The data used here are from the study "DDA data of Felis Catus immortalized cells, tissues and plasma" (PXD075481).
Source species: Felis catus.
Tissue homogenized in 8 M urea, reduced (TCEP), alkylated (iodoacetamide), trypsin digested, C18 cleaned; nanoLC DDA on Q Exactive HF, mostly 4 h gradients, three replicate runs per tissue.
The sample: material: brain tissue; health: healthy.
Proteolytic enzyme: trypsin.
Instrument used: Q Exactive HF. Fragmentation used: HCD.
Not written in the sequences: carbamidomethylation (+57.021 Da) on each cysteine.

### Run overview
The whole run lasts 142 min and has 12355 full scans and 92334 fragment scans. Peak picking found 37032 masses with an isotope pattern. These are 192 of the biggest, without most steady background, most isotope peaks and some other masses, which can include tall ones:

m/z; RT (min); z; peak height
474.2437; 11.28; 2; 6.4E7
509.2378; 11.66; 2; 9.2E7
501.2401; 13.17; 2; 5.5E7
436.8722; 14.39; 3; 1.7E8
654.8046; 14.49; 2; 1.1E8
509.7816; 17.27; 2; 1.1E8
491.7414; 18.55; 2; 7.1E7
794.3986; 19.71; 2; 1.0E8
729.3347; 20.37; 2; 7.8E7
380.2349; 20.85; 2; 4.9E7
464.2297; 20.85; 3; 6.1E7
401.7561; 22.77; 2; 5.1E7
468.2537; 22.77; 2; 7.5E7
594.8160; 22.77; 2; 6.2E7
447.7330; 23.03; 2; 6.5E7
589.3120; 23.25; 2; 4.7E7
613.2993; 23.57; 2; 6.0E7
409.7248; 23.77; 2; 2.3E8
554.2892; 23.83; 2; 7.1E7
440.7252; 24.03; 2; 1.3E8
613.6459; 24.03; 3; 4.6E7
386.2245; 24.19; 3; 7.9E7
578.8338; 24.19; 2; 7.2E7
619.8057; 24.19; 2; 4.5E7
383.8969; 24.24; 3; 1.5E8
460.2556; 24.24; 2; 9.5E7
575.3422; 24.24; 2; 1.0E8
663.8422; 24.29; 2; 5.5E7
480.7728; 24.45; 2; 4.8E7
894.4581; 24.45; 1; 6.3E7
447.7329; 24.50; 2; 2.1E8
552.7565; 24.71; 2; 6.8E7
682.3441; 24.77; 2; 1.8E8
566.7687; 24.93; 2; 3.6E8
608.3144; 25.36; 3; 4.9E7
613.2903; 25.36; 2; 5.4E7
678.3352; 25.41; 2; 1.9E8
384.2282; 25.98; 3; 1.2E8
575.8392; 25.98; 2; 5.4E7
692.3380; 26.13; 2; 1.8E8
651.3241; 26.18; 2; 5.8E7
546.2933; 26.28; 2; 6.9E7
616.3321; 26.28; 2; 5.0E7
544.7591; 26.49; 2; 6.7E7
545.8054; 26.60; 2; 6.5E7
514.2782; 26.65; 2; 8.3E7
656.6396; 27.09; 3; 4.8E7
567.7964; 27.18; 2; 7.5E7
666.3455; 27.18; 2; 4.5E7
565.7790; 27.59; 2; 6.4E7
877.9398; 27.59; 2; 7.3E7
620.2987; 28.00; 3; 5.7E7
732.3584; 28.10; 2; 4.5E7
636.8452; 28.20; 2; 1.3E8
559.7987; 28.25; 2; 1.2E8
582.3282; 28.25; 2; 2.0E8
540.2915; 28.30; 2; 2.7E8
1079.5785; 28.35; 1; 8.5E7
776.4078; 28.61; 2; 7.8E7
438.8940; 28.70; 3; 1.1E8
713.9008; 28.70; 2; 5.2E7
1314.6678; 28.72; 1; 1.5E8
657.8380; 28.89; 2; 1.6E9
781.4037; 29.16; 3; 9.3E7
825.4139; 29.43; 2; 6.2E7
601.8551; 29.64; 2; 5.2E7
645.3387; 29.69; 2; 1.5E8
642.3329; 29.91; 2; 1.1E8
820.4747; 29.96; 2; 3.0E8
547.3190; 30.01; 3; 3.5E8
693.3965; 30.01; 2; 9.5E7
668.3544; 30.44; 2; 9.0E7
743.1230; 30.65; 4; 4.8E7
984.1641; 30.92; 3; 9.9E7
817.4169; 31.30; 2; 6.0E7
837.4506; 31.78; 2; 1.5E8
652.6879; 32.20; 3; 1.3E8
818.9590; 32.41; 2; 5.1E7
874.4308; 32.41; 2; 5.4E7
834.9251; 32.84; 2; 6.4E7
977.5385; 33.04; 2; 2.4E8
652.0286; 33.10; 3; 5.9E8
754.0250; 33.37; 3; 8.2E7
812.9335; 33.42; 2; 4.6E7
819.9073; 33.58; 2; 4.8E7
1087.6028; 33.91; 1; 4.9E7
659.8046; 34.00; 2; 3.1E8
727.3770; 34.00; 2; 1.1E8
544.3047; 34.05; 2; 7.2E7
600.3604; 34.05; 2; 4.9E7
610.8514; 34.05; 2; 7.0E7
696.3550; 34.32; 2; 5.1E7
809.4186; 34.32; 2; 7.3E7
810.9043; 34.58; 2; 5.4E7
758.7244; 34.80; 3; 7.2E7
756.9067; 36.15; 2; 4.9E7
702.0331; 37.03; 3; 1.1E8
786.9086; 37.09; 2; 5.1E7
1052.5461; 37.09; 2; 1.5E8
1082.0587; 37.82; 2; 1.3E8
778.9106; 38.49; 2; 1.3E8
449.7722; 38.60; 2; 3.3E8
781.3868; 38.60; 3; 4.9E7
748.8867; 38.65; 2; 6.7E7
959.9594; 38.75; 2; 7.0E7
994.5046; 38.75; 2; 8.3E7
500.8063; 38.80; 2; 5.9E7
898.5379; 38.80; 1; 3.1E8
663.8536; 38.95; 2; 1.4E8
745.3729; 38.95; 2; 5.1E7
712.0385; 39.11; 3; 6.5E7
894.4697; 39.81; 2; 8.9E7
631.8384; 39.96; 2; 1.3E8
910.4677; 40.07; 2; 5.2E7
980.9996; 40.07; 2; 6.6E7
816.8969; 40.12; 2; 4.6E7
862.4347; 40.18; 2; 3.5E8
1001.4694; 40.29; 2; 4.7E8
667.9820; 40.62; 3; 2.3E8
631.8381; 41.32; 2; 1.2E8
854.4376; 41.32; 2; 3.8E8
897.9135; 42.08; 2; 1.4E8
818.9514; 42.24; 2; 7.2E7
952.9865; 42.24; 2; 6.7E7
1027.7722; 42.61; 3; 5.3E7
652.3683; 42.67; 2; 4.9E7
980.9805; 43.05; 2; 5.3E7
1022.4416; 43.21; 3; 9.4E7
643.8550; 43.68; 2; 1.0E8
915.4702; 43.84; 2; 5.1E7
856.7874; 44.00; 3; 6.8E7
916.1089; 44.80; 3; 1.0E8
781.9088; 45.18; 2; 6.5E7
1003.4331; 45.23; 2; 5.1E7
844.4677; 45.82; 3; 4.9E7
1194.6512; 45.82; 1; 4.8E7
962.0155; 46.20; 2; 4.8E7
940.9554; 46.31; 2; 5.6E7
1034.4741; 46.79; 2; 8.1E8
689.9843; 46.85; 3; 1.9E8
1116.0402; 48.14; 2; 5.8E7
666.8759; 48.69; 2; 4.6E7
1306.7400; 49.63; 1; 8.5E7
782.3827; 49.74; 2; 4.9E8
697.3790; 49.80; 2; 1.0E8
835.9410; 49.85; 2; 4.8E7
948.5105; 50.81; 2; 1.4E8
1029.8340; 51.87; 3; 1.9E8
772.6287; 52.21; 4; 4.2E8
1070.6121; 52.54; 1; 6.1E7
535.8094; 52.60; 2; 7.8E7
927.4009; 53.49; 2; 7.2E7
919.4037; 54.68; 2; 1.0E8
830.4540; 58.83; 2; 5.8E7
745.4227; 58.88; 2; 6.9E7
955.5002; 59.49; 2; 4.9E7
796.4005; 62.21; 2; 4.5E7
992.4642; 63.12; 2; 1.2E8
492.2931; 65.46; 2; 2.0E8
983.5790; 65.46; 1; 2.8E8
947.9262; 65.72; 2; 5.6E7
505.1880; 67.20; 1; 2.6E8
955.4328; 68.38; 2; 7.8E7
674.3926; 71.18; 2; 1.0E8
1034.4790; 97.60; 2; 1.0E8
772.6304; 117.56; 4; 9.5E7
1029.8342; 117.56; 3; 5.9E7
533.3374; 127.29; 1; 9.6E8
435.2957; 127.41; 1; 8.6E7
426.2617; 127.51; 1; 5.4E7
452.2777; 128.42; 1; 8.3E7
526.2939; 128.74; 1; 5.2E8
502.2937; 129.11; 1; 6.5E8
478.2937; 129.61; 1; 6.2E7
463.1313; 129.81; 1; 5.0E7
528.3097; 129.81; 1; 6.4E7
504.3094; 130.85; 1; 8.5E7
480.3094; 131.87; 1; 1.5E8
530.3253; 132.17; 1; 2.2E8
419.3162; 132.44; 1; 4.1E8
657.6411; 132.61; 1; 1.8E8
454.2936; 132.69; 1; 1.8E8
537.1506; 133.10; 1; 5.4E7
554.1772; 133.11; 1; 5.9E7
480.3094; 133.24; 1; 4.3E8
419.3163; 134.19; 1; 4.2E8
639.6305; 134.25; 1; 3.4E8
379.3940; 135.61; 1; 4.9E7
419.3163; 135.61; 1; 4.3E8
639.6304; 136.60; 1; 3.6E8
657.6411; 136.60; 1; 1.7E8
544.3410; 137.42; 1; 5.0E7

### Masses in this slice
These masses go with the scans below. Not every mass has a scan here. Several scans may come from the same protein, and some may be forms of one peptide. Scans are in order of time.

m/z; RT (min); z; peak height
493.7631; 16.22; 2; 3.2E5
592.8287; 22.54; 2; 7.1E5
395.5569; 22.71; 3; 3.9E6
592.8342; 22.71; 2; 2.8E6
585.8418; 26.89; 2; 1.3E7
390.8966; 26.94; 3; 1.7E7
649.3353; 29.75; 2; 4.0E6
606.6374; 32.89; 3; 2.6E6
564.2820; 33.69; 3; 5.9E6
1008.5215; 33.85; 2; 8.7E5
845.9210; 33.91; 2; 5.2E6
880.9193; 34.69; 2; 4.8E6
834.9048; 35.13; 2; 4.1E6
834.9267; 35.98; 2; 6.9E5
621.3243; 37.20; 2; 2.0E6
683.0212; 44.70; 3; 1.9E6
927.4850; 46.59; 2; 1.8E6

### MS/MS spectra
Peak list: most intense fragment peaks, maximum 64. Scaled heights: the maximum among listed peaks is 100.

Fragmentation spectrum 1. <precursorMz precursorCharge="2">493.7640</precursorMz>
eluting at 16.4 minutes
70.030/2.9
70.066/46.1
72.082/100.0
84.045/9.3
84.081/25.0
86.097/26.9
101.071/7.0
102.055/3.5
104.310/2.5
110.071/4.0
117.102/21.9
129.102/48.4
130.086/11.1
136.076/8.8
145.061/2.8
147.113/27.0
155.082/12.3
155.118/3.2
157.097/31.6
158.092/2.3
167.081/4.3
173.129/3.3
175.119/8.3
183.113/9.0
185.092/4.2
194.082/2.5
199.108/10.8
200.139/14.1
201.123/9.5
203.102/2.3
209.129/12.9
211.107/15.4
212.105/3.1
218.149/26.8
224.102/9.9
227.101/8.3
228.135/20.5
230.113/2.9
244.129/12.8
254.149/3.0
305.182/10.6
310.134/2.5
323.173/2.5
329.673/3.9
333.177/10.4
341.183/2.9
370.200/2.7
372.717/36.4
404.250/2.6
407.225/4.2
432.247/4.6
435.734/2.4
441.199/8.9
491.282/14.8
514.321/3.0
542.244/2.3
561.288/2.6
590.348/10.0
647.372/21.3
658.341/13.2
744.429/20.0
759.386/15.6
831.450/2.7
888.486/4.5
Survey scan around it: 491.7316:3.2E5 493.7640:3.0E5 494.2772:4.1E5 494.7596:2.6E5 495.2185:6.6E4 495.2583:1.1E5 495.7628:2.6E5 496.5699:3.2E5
Candidates, best first: {"VQTPEVDAK": "firm"}
Protein: AHNAK nucleoprotein (AHNAK, A0ABI8ARF9)
Marked peaks:
* 72.082 = imm(V)
* 129.102 = y1-H2O
* 70.066 = imm(P)
* 147.113 = y1
* 218.149 = y2
* 84.081 = imm(K-NH3)
* 228.135 = b2
* 759.386 = y7
* 211.107 = b2-NH3
* 200.139 = a2
* 658.341 = y6
* 130.086 = y1-NH3
* 199.108 = int TP
* 333.177 = y3
* 201.123 = y2-NH3
* 84.045 = imm(E-H2O)
* 441.199 = int PEVD
* 227.101 = int PE
* 101.071 = imm(Q)
* 432.247 = y4
* 329.673 = y6++
* 102.055 = imm(E)
* 230.113 = int QT
* 561.288 = y5
Likely interfering peptide: VGSPGVSVSAK, 2+, precursor 494.28. Ions: b2 157.097, b3 244.129, y3 305.182, b4 341.183, y4 404.250, y5 491.282, y6 590.348, y7 647.372, y8 744.429

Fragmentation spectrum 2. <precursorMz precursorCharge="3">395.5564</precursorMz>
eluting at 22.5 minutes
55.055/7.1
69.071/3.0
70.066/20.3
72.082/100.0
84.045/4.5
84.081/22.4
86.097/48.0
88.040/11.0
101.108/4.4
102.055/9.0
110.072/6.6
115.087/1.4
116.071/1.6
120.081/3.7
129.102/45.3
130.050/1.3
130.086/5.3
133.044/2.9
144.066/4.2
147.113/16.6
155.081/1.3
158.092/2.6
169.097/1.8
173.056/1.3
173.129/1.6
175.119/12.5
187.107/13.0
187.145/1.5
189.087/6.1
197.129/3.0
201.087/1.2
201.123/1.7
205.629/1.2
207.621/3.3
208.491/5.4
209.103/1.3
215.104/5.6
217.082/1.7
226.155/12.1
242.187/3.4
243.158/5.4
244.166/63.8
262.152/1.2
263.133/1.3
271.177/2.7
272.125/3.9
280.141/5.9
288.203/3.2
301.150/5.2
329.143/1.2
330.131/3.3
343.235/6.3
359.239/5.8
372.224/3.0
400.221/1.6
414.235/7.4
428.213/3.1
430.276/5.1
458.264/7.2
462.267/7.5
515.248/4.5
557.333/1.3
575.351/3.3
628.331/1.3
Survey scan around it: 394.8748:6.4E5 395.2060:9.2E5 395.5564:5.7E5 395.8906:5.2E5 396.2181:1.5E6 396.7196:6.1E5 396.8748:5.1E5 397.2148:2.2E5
Candidates, best first: {"IKGDVDVDVPK": "firm"}
Protein: AHNAK nucleoprotein (AHNAK, A0ABI8ARF9)
Marked peaks:
* 72.082 = imm(V)
* 244.166 = y2
* 86.097 = imm(L/I)
* 129.102 = y1-H2O
* 84.081 = imm(K-NH3)
* 70.066 = imm(P)
* 147.113 = y1
* 187.107 = int DV-CO
* 226.155 = y2-H2O
* 88.040 = imm(D)
* 414.235 = b4
* 458.264 = y4
* 343.235 = y3
* 215.104 = int DV
* 130.086 = y1-NH3
* 301.150 = int KGD
* 101.108 = imm(K)
* 272.125 = int GDV
* 242.187 = b2
* 330.131 = int DVD
* 207.621 = b4++
* 197.129 = int VP
* 400.221 = int KGDV
* 173.056 = int GD
* 557.333 = y5
* 628.331 = b6

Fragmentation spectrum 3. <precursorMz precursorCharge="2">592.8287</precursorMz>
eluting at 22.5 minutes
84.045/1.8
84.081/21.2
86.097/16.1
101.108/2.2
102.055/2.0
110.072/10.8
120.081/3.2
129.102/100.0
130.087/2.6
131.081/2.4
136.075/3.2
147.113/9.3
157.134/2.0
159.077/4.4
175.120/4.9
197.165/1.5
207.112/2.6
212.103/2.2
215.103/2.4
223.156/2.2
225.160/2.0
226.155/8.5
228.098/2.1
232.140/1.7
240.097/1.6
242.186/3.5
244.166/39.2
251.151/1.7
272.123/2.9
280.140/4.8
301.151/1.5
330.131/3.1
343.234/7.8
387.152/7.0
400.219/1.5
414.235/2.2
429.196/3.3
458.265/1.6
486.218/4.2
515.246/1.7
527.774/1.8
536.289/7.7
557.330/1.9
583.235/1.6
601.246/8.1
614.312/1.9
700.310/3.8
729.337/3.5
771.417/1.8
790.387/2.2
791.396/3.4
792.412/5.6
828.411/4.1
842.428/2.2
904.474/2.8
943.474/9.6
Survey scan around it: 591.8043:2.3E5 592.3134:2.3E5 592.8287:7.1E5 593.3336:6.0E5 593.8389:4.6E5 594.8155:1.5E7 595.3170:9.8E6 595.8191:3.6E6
The same neutral mass as scan 2, in a different charge state and at about the same time. Shared peaks include scan 2's b2, b4, y1, y2, y3, y4 and y5.
Candidates, best first: {"IKGDVDVDVPK": "firm"}
Protein: AHNAK nucleoprotein (AHNAK, A0ABI8ARF9)
Marked peaks:
* 129.102 = y1-H2O
* 244.166 = y2
* 84.081 = imm(K-NH3)
* 86.097 = imm(L/I)
* 943.474 = y9
* 147.113 = y1
* 226.155 = y2-H2O
* 343.234 = y3
* 536.289 = y10++
* 387.152 = int GDVD
* 242.186 = b2
* 429.196 = int DVDV
* 330.131 = int DVD
* 272.123 = int GDV
* 130.087 = y1-NH3
* 842.428 = b8
* 101.108 = imm(K)
* 414.235 = b4
* 225.160 = b2-NH3
* 557.330 = y5
* 527.774 = y10-NH3++
* 458.265 = y4
* 301.151 = int KGD
* 400.219 = int KGDV

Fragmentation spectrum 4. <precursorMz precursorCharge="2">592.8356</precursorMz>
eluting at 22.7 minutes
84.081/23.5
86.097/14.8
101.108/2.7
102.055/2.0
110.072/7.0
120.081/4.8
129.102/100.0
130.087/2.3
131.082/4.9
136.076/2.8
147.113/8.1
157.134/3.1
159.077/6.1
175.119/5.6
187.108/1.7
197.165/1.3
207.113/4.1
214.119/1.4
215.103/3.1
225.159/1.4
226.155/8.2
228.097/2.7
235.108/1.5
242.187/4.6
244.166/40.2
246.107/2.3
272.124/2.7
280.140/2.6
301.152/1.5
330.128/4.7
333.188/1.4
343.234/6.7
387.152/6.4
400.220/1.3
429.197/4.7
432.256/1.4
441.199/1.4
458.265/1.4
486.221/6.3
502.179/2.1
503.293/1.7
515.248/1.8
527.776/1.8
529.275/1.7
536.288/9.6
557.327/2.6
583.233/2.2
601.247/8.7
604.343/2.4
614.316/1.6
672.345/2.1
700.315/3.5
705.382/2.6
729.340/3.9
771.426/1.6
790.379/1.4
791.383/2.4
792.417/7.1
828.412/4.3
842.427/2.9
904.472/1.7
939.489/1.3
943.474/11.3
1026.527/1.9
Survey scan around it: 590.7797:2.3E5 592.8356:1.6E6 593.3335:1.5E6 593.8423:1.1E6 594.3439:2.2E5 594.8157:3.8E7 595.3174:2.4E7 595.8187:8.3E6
Same neutral mass as scan 2, at another charge and at about the same time. The peaks in common include that scan's b2, y1, y2, y3, y4 and y5.
Candidates, best first: {"IKGDVDVDVPK": "firm"}
Protein: AHNAK nucleoprotein (AHNAK, A0ABI8ARF9)
Marked peaks:
* 129.102 = y1-H2O
* 244.166 = y2
* 84.081 = imm(K-NH3)
* 86.097 = imm(L/I)
* 943.474 = y9
* 536.288 = y10++
* 226.155 = y2-H2O
* 147.113 = y1
* 343.234 = y3
* 387.152 = int GDVD
* 429.197 = int DVDV
* 330.128 = int DVD
* 242.187 = b2
* 842.427 = b8
* 272.124 = int GDV
* 101.108 = imm(K)
* 557.327 = y5
* 130.087 = y1-NH3
* 527.776 = y10-NH3++
* 771.426 = y7
* 301.152 = int KGD
* 225.159 = b2-NH3
* 458.265 = y4
* 400.220 = int KGDV

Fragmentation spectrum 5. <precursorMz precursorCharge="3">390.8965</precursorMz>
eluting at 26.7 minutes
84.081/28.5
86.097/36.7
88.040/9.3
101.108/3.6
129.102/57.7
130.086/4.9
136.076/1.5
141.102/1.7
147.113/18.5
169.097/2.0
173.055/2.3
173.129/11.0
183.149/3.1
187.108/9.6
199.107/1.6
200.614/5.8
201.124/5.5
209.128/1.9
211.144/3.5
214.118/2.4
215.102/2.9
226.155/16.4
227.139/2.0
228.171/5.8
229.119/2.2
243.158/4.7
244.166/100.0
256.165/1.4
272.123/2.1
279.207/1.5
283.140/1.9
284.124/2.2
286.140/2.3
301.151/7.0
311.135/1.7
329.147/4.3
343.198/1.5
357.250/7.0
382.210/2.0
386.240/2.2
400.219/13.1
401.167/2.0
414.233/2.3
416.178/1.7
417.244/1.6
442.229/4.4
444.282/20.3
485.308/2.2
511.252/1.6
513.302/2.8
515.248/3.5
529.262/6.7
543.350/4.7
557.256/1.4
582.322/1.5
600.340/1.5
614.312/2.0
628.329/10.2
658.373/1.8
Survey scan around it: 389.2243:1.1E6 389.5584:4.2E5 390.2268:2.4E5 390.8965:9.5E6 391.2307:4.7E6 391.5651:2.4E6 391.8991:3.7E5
Candidates, best first: {"VKGDIDVSLPK": "firm"}
Protein: AHNAK nucleoprotein (AHNAK, A0ABI8ARF9)
Marked peaks:
* 244.166 = y2
* 129.102 = y1-H2O
* 86.097 = imm(L/I)
* 84.081 = imm(K-NH3)
* 444.282 = y4
* 147.113 = y1
* 226.155 = y2-H2O
* 400.219 = b4
* 173.129 = int SL-CO
* 628.329 = b6
* 187.108 = int VS
* 88.040 = imm(D)
* 357.250 = y3
* 301.151 = int KGD
* 200.614 = b4++
* 228.171 = b2
* 201.124 = int SL
* 130.086 = y1-NH3
* 543.350 = y5
* 101.108 = imm(K)
* 211.144 = b2-NH3
* 215.102 = int DV
* 513.302 = b5
* 173.055 = int GD
* 286.140 = int GDI
* 414.233 = int KGDI
* 485.308 = a5
* 229.119 = int DI
* 401.167 = int GDID
* 169.097 = int VS-H2O
* 227.139 = y2-NH3
* 382.210 = b4-H2O
* 658.373 = y6

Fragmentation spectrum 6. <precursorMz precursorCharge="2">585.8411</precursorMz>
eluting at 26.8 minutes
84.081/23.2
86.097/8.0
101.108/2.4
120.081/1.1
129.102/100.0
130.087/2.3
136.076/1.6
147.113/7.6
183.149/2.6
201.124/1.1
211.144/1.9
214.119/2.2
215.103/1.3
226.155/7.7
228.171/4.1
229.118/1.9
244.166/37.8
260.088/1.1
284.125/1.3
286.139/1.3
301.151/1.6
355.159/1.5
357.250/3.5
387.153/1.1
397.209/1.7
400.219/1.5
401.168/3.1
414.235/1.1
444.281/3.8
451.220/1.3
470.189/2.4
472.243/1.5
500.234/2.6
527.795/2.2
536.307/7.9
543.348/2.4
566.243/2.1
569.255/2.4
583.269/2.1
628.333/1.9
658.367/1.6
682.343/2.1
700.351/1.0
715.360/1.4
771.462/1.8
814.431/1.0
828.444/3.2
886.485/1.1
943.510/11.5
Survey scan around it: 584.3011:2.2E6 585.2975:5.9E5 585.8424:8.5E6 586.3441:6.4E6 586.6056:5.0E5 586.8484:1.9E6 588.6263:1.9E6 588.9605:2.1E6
The same neutral mass as scan 5, in a different charge state and at about the same time. Shared peaks include scan 5's b2, b4, b6, y1, y2, y3, y4 and y5.
Candidates, best first: {"VKGDIDVSLPK": "firm"}
Protein: AHNAK nucleoprotein (AHNAK, A0ABI8ARF9)
Marked peaks:
* 129.102 = y1-H2O
* 244.166 = y2
* 84.081 = imm(K-NH3)
* 943.510 = y9
* 86.097 = imm(L/I)
* 536.307 = y10++
* 226.155 = y2-H2O
* 147.113 = y1
* 228.171 = b2
* 444.281 = y4
* 357.250 = y3
* 401.168 = int GDID
* 101.108 = imm(K)
* 543.348 = y5
* 130.087 = y1-NH3
* 527.795 = y10-NH3++
* 628.333 = b6
* 211.144 = b2-NH3
* 771.462 = y7
* 301.151 = int KGD
* 400.219 = b4
* 286.139 = int GDI
* 886.485 = y8
* 414.235 = int KGDI
* 814.431 = b8

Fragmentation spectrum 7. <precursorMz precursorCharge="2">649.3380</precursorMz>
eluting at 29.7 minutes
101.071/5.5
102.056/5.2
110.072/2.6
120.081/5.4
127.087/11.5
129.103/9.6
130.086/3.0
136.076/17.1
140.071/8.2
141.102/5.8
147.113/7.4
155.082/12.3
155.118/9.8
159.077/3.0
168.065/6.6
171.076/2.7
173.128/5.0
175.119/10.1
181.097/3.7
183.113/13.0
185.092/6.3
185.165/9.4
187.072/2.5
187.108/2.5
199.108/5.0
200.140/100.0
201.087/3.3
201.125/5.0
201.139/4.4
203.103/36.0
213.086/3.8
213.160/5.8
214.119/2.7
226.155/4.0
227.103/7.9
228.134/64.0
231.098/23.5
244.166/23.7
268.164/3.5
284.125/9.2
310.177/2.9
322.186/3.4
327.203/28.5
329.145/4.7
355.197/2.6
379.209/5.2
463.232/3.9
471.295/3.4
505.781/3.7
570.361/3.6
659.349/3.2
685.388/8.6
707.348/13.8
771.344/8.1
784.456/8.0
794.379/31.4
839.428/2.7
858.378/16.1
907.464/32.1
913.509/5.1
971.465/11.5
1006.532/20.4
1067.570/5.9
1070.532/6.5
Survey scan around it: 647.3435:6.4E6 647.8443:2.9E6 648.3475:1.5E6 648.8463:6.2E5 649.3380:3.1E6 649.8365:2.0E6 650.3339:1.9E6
Candidates, best first: {"TEGPEVDVNLPK": "firm"}
Protein: AHNAK nucleoprotein (AHNAK, A0ABI8ARF9)
Marked peaks:
* 203.103 = a2
* 244.166 = y2
* 231.098 = b2
* 129.103 = y1-H2O
* 685.388 = y6
* 784.456 = y7
* 147.113 = y1
* 1067.570 = y10
* 102.056 = imm(E)
* 226.155 = y2-H2O
* 213.086 = b2-H2O
* 505.781 = y9++
* 570.361 = y5
* 471.295 = y4
* 130.086 = y1-NH3

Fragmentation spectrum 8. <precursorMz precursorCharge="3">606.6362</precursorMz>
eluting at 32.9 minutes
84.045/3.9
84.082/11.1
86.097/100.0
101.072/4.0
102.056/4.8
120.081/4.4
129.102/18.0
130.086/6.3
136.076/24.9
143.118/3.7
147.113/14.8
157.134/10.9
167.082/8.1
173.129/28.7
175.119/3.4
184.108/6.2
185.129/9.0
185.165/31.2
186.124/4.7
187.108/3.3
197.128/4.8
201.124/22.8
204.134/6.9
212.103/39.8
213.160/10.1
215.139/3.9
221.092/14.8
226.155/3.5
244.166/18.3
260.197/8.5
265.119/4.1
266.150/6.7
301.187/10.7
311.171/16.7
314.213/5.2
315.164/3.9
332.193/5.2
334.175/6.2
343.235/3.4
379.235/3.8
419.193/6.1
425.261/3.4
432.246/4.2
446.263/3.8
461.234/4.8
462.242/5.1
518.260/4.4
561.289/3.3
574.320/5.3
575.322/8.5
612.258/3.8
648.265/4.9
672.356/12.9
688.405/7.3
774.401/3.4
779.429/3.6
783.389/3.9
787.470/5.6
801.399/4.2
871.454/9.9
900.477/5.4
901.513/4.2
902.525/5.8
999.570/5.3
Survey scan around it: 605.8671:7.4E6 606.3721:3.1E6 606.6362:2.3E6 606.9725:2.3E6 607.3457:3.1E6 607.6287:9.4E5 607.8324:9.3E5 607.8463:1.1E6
Candidates, best first: {"M[+15.9949]KGEADVSLPNVEGDLK": "firm"}
Protein: AHNAK nucleoprotein (AHNAK, A0ABI8ARF9)
Marked peaks:
* 86.097 = imm(L/I)
* 129.102 = y1-H2O
* 311.171 = int PNV
* 147.113 = y1
* 84.082 = imm(K-NH3)
* 871.454 = y8
* 260.197 = y2
* 167.082 = b3++
* 130.086 = y1-NH3
* 648.265 = b6
* 102.056 = imm(E)
* 432.246 = y4
* 84.045 = imm(E-H2O)
* 774.401 = y7
* 561.289 = y5

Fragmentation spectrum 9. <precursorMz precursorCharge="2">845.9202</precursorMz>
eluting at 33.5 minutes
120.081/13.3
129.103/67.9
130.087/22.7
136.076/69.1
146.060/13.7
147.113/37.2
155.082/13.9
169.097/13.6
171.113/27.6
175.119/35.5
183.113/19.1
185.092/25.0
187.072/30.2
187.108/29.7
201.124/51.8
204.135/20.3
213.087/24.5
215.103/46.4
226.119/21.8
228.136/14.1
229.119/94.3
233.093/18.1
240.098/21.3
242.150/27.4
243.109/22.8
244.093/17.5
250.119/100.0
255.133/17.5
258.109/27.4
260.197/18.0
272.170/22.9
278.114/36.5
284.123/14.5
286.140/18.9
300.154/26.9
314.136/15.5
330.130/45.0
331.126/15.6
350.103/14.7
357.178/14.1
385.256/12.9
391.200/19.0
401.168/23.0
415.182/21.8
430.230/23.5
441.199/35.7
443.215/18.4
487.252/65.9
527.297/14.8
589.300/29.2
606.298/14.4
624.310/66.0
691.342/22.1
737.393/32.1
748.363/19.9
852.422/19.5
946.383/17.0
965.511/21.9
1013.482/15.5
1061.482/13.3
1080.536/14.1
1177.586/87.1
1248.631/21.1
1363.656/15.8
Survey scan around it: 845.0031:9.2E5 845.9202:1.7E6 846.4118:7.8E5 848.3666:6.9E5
Candidates, best first: {"IDVDAPDIDIHGPEGK": "firm"}
Protein: AHNAK nucleoprotein (AHNAK, A0ABI8ARF9)
Marked peaks:
* 229.119 = b2
* 1177.586 = y11
* 129.103 = y1-H2O
* 624.310 = y6
* 487.252 = y5
* 201.124 = a2
* 330.130 = int DVD
* 147.113 = y1
* 441.199 = int PDID
* 737.393 = y7
* 187.108 = y2-NH3
* 589.300 = y11++
* 430.230 = y4
* 401.168 = int DVDA
* 130.087 = y1-NH3
* 691.342 = int PDIDIH
* 965.511 = y9
* 1248.631 = y12
* 204.135 = y2
* 852.422 = y8
* 286.140 = int VDA
* 443.215 = b4
* 1363.656 = y13
* 284.123 = int DAP
* 606.298 = y6-H2O
* 1080.536 = y10

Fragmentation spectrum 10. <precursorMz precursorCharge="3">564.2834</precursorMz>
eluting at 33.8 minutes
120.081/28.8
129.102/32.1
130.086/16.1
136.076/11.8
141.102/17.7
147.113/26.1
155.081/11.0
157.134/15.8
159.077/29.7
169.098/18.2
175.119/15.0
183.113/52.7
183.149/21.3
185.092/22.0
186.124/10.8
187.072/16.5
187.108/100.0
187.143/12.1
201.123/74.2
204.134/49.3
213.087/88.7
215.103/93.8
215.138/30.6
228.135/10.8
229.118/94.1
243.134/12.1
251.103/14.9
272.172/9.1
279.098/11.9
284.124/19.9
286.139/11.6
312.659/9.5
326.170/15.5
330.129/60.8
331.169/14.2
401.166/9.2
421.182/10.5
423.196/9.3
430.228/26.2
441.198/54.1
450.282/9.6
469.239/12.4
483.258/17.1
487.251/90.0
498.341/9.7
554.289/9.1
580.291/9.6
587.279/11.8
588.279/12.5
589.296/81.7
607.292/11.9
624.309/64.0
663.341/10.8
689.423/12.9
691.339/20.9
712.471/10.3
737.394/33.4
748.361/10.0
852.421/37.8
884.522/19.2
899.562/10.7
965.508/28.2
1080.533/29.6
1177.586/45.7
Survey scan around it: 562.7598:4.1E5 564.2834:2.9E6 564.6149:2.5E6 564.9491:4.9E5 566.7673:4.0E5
Same neutral mass as scan 9, at another charge and at about the same time. Shared peaks include scan 9's y5, y6, y7, y8, y9, y10, y11 and y11++.
Candidates, best first: {"IDVDAPDIDIHGPEGK": "firm"}
Protein: AHNAK nucleoprotein (AHNAK, A0ABI8ARF9)
Marked peaks:
* 187.108 = y2-NH3
* 229.118 = b2
* 215.103 = int DV
* 487.251 = y5
* 213.087 = int PD
* 589.296 = y11++
* 201.123 = a2
* 624.309 = y6
* 330.129 = int DVD
* 441.198 = int PDID
* 204.134 = y2
* 1177.586 = y11
* 852.421 = y8
* 737.394 = y7
* 129.102 = y1-H2O
* 159.077 = int DA-CO
* 1080.533 = y10
* 965.508 = y9
* 430.228 = y4
* 147.113 = y1
* 185.092 = int PD-CO
* 691.339 = int PDIDIH
* 284.124 = int DAP
* 169.098 = int AP
* 141.102 = int AP-CO
* 483.258 = y9++
* 187.072 = int DA
* 130.086 = y1-NH3
* 326.170 = int PDI
* 469.239 = y5-H2O
* 286.139 = int VDA
* 155.081 = int GP
* 186.124 = y2-H2O
* 421.182 = int HGPE
* 580.291 = y11-H2O++
* 312.659 = y6++
* 423.196 = int DIHG
* 401.166 = int DVDA

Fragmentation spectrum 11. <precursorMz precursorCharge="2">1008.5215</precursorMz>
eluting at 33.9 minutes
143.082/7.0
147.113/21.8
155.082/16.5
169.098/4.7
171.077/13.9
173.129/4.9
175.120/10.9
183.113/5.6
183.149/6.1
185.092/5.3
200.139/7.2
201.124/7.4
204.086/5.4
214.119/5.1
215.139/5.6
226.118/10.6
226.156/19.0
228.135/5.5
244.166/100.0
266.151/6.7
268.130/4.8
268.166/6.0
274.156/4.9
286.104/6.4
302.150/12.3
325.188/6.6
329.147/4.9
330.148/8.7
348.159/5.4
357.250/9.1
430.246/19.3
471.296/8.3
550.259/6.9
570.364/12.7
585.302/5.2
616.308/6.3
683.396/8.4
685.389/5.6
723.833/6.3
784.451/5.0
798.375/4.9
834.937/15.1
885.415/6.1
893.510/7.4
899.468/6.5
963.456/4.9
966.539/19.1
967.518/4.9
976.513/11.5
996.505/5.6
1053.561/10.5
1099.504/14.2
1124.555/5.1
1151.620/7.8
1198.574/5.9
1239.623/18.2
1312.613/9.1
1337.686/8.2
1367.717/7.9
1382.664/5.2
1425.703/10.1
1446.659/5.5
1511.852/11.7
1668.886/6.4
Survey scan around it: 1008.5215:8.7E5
Candidates, best first: {"ISM[+15.9949]PGFKGEGPDVDVNLPK": "firm"}
Protein: AHNAK nucleoprotein (AHNAK, A0ABI8ARF9)
Marked peaks:
* 244.166 = y2
* 147.113 = y1
* 430.246 = int PGFK
* 226.156 = y2-H2O
* 1239.623 = y12
* 155.082 = int PG
* 834.937 = y16++
* 570.364 = y5
* 302.150 = int PGF
* 976.513 = precursor-CH4SO++
* 1053.561 = y10
* 357.250 = y3
* 330.148 = b3-H2O
* 471.296 = y4
* 1367.717 = y13
* 201.124 = b2
* 200.139 = int NL-CO
* 325.188 = int NLP
* 899.468 = b9-CH4SO
* 616.308 = int PGFKGE
* 723.833 = b14++
* 183.113 = b2-H2O
* 685.389 = y6
* 1446.659 = b14
* 228.135 = int NL
* 348.159 = b3
* 585.302 = b6-CH4SO
* 1382.664 = b14-CH4SO
* 214.119 = int VN
* 784.451 = y7
* 329.147 = int DVN
* 173.129 = a2
* 963.456 = b9

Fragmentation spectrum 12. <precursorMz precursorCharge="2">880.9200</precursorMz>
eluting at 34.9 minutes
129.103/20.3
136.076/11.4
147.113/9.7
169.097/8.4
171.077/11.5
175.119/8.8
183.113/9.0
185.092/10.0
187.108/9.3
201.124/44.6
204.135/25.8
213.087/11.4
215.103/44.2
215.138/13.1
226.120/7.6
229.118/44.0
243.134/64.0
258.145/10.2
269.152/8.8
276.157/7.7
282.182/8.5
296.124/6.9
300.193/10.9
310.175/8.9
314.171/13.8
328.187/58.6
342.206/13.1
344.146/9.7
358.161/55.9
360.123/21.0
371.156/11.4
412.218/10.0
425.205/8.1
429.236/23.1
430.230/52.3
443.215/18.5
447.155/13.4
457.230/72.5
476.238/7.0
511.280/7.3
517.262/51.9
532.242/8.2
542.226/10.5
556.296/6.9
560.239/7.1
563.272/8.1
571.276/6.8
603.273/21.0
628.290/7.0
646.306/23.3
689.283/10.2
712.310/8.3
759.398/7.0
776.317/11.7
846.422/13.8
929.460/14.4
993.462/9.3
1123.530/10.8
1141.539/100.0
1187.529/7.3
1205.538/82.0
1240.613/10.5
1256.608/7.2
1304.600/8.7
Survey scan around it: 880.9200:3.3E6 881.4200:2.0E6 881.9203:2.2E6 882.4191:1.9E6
Candidates, best first: {"VDIEVPDM[+15.9949]SIESPEGK": "firm"}
Protein: AHNAK nucleoprotein (AHNAK, A0ABI8ARF9)
Marked peaks:
* 1141.539 = y11-CH4SO
* 1205.538 = y11
* 457.230 = b4
* 243.134 = int IE
* 328.187 = b3
* 358.161 = int DIE
* 430.230 = y4
* 517.262 = y5
* 201.124 = int SI
* 215.103 = b2
* 229.118 = int DI
* 204.135 = y2
* 646.306 = y6
* 429.236 = a4
* 360.123 = int PDM[+15.9949]
* 603.273 = y11++
* 129.103 = y1-H2O
* 929.460 = y9-CH4SO
* 846.422 = y8
* 447.155 = int PDM[+15.9949]S
* 215.138 = int IE-CO
* 342.206 = int IEV
* 213.087 = int PD
* 371.156 = int SPEG
* 300.193 = a3
* 1240.613 = y12-CH4SO
* 689.283 = int PDM[+15.9949]SIE
* 185.092 = int SP
* 412.218 = y4-H2O
* 147.113 = y1
* 993.462 = y9
* 187.108 = a2
* 183.113 = int SI-H2O
* 310.175 = b3-H2O
* 1304.600 = y12
* 1187.529 = y11-H2O
* 560.239 = int PDM[+15.9949]SI
* 628.290 = y6-H2O
* 556.296 = b5
* 571.276 = y11-CH4SO++

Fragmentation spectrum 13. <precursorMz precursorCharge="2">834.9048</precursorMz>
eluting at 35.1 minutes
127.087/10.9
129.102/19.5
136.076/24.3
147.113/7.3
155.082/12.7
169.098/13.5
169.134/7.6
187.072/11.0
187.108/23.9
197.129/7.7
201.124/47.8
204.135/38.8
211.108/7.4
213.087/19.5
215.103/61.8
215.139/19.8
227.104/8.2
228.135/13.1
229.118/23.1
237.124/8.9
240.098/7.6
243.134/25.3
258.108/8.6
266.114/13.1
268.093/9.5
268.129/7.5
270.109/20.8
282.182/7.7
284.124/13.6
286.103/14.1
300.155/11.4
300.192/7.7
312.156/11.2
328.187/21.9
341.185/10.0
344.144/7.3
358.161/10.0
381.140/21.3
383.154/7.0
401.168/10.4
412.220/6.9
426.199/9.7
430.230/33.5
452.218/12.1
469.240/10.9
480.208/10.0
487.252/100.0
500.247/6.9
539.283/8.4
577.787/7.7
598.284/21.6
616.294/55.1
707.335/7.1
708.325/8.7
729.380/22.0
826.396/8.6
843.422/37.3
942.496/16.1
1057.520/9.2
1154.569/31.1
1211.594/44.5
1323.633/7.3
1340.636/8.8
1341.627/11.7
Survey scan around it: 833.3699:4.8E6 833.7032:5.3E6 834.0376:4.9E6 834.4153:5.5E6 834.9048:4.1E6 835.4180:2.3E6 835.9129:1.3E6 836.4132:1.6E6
Candidates, best first: {"VDIDVPDVSIEGPDAK": "good"}
Protein: AHNAK nucleoprotein (AHNAK, A0ABI8ARF9)
Marked peaks:
* 487.252 = y5
* 215.103 = b2
* 616.294 = y6
* 201.124 = y2-NH3
* 430.230 = y4
* 187.108 = a2
* 729.380 = y7
* 328.187 = b3
* 598.284 = y6-H2O
* 270.109 = int GPD
* 129.102 = y1-H2O
* 284.124 = int EGP
* 266.114 = int EGP-H2O
* 300.155 = int IEG
* 312.156 = int DVP
* 469.240 = y5-H2O
* 300.192 = a3
* 1323.633 = y13-H2O
* 344.144 = int DID
* 147.113 = y1
* 412.220 = y4-H2O

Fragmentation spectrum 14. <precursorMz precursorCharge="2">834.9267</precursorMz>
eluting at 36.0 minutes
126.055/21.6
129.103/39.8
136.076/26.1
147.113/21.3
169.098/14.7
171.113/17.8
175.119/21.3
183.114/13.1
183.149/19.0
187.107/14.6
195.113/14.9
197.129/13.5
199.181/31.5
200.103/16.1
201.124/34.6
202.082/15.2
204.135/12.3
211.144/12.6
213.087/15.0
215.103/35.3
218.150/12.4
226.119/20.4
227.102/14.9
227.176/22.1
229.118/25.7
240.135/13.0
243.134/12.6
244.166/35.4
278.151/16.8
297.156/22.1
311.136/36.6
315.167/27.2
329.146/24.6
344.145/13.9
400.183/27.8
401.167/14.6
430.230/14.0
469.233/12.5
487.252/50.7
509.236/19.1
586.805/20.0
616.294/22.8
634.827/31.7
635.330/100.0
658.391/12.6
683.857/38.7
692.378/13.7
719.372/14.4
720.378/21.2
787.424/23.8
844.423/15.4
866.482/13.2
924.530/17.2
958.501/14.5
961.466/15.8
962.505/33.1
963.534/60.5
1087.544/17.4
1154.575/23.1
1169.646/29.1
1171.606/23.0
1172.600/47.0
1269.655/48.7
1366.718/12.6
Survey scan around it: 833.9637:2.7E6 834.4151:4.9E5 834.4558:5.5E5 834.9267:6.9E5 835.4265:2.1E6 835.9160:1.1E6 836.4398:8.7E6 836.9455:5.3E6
The same precursor as scan 13. Recurring here: that scan's b2, y1, y4, y5 and y6.
Candidates, best first: {"VDIDVPDVSIEGPDAK": "good"}
Protein: AHNAK nucleoprotein (AHNAK, A0ABI8ARF9)
Marked peaks:
* 487.252 = y5
* 129.103 = y1-H2O
* 215.103 = b2
* 201.124 = y2-NH3
* 315.167 = y3-H2O
* 616.294 = y6
* 147.113 = y1
* 187.107 = a2
* 430.230 = y4
* 218.150 = y2

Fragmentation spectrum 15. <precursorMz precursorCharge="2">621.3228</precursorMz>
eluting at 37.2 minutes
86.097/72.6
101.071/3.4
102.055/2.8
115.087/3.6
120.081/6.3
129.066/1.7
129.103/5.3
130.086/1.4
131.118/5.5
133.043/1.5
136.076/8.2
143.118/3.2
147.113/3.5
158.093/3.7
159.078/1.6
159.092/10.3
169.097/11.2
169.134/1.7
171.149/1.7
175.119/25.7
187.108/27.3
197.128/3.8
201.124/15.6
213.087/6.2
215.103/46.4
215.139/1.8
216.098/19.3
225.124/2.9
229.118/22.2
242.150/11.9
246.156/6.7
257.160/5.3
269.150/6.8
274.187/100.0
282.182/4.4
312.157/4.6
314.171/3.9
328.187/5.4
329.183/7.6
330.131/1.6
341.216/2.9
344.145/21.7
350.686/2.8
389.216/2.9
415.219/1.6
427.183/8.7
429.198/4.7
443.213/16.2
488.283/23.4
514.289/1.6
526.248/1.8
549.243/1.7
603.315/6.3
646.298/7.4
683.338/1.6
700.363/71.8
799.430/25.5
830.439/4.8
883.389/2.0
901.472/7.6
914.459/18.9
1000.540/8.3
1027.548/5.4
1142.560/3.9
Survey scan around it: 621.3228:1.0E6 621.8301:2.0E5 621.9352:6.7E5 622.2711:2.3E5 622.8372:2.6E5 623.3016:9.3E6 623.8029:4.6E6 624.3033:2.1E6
Candidates, best first: {"VDIDVPDVDVR": "firm"}
Protein: AHNAK nucleoprotein (AHNAK, A0ABI8ARF9)
Marked peaks:
* 274.187 = y2
* 86.097 = imm(L/I)
* 700.363 = y6
* 215.103 = b2
* 187.108 = a2
* 175.119 = y1
* 799.430 = y7
* 488.283 = y4
* 229.118 = int DI
* 344.145 = int DID
* 914.459 = y8
* 443.213 = b4
* 201.124 = int DI-CO
* 427.183 = int DVPD
* 603.315 = y5
* 213.087 = int PD
* 1027.548 = y9
* 328.187 = b3
* 257.160 = y2-NH3
* 429.198 = int DVDV
* 312.157 = int DVP
* 314.171 = int VDV
* 1142.560 = y10
* 197.128 = int VP
* 158.093 = y1-NH3
* 389.216 = y3
* 350.686 = y6++
* 526.248 = int PDVDV
* 169.134 = int VP-CO
* 330.131 = int DVD
* 415.219 = a4
* 683.338 = y6-NH3

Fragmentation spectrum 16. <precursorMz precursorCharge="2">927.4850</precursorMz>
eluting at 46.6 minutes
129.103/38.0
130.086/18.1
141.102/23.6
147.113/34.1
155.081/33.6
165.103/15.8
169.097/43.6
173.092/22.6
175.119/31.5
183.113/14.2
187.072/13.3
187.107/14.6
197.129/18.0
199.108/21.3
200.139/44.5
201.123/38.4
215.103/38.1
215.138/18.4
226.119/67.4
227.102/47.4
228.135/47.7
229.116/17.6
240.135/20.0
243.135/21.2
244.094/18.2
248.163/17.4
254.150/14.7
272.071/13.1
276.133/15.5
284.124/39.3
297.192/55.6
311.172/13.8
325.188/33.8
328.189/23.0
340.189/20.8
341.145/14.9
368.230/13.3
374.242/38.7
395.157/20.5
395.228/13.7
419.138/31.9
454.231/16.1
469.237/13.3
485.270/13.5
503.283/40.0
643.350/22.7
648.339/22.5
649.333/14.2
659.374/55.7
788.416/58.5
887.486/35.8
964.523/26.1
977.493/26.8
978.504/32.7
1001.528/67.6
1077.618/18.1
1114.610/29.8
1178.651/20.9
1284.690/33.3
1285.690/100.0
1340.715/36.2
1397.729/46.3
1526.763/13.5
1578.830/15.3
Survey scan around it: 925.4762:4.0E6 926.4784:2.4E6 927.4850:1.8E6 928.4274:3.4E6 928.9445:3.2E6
Candidates, best first: {"VDIEGPEINVEGVEGGLK": "firm"}
Protein: AHNAK nucleoprotein (AHNAK, A0ABI8ARF9)
Marked peaks:
* 1001.528 = y10
* 788.416 = y8
* 659.374 = y7
* 228.135 = int GGL
* 1397.729 = y14
* 503.283 = y5
* 284.124 = int EGP
* 374.242 = y4
* 215.103 = b2
* 129.103 = y1-H2O
* 1340.715 = y13
* 887.486 = y9
* 147.113 = y1
* 1114.610 = y11
* 328.189 = b3
* 340.189 = int PEI
* 244.094 = int EGG
* 130.086 = y1-NH3
* 454.231 = int PEIN
* 187.107 = a2
* 485.270 = y5-H2O
* 1526.763 = y15

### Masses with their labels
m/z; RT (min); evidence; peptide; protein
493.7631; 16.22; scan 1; VQTPEVDAK; AHNAK
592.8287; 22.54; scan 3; IKGDVDVDVPK; AHNAK
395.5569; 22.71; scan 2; IKGDVDVDVPK; AHNAK
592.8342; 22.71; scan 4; IKGDVDVDVPK; AHNAK
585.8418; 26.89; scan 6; VKGDIDVSLPK; AHNAK
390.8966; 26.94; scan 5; VKGDIDVSLPK; AHNAK
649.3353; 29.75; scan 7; TEGPEVDVNLPK; AHNAK
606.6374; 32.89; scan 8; M[+15.9949]KGEADVSLPNVEGDLK; AHNAK
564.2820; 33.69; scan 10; IDVDAPDIDIHGPEGK; AHNAK
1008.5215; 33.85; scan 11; ISM[+15.9949]PGFKGEGPDVDVNLPK; AHNAK
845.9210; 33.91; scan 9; IDVDAPDIDIHGPEGK; AHNAK
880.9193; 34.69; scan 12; VDIEVPDM[+15.9949]SIESPEGK; AHNAK
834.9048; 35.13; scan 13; VDIDVPDVSIEGPDAK; AHNAK
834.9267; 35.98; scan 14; VDIDVPDVSIEGPDAK; AHNAK
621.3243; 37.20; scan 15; VDIDVPDVDVR; AHNAK
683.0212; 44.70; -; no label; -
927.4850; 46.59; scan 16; VDIEGPEINVEGVEGGLK; AHNAK

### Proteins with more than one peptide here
- Scans 1, 2, 3, 4, 5, 6, 7, 8, 9, 10, 11, 12, 13, 14, 15 and 16: 11 peptides of AHNAK nucleoprotein (AHNAK, A0ABI8ARF9). These scans cover residues 2187-2197, 2314-2325, 2335-2350, 2658-2668, 2712-2727, 3143-3159, 3170-3185, 3274-3282, 3420-3437, 3467-3477 and 3722-3740 of its 5784 residues.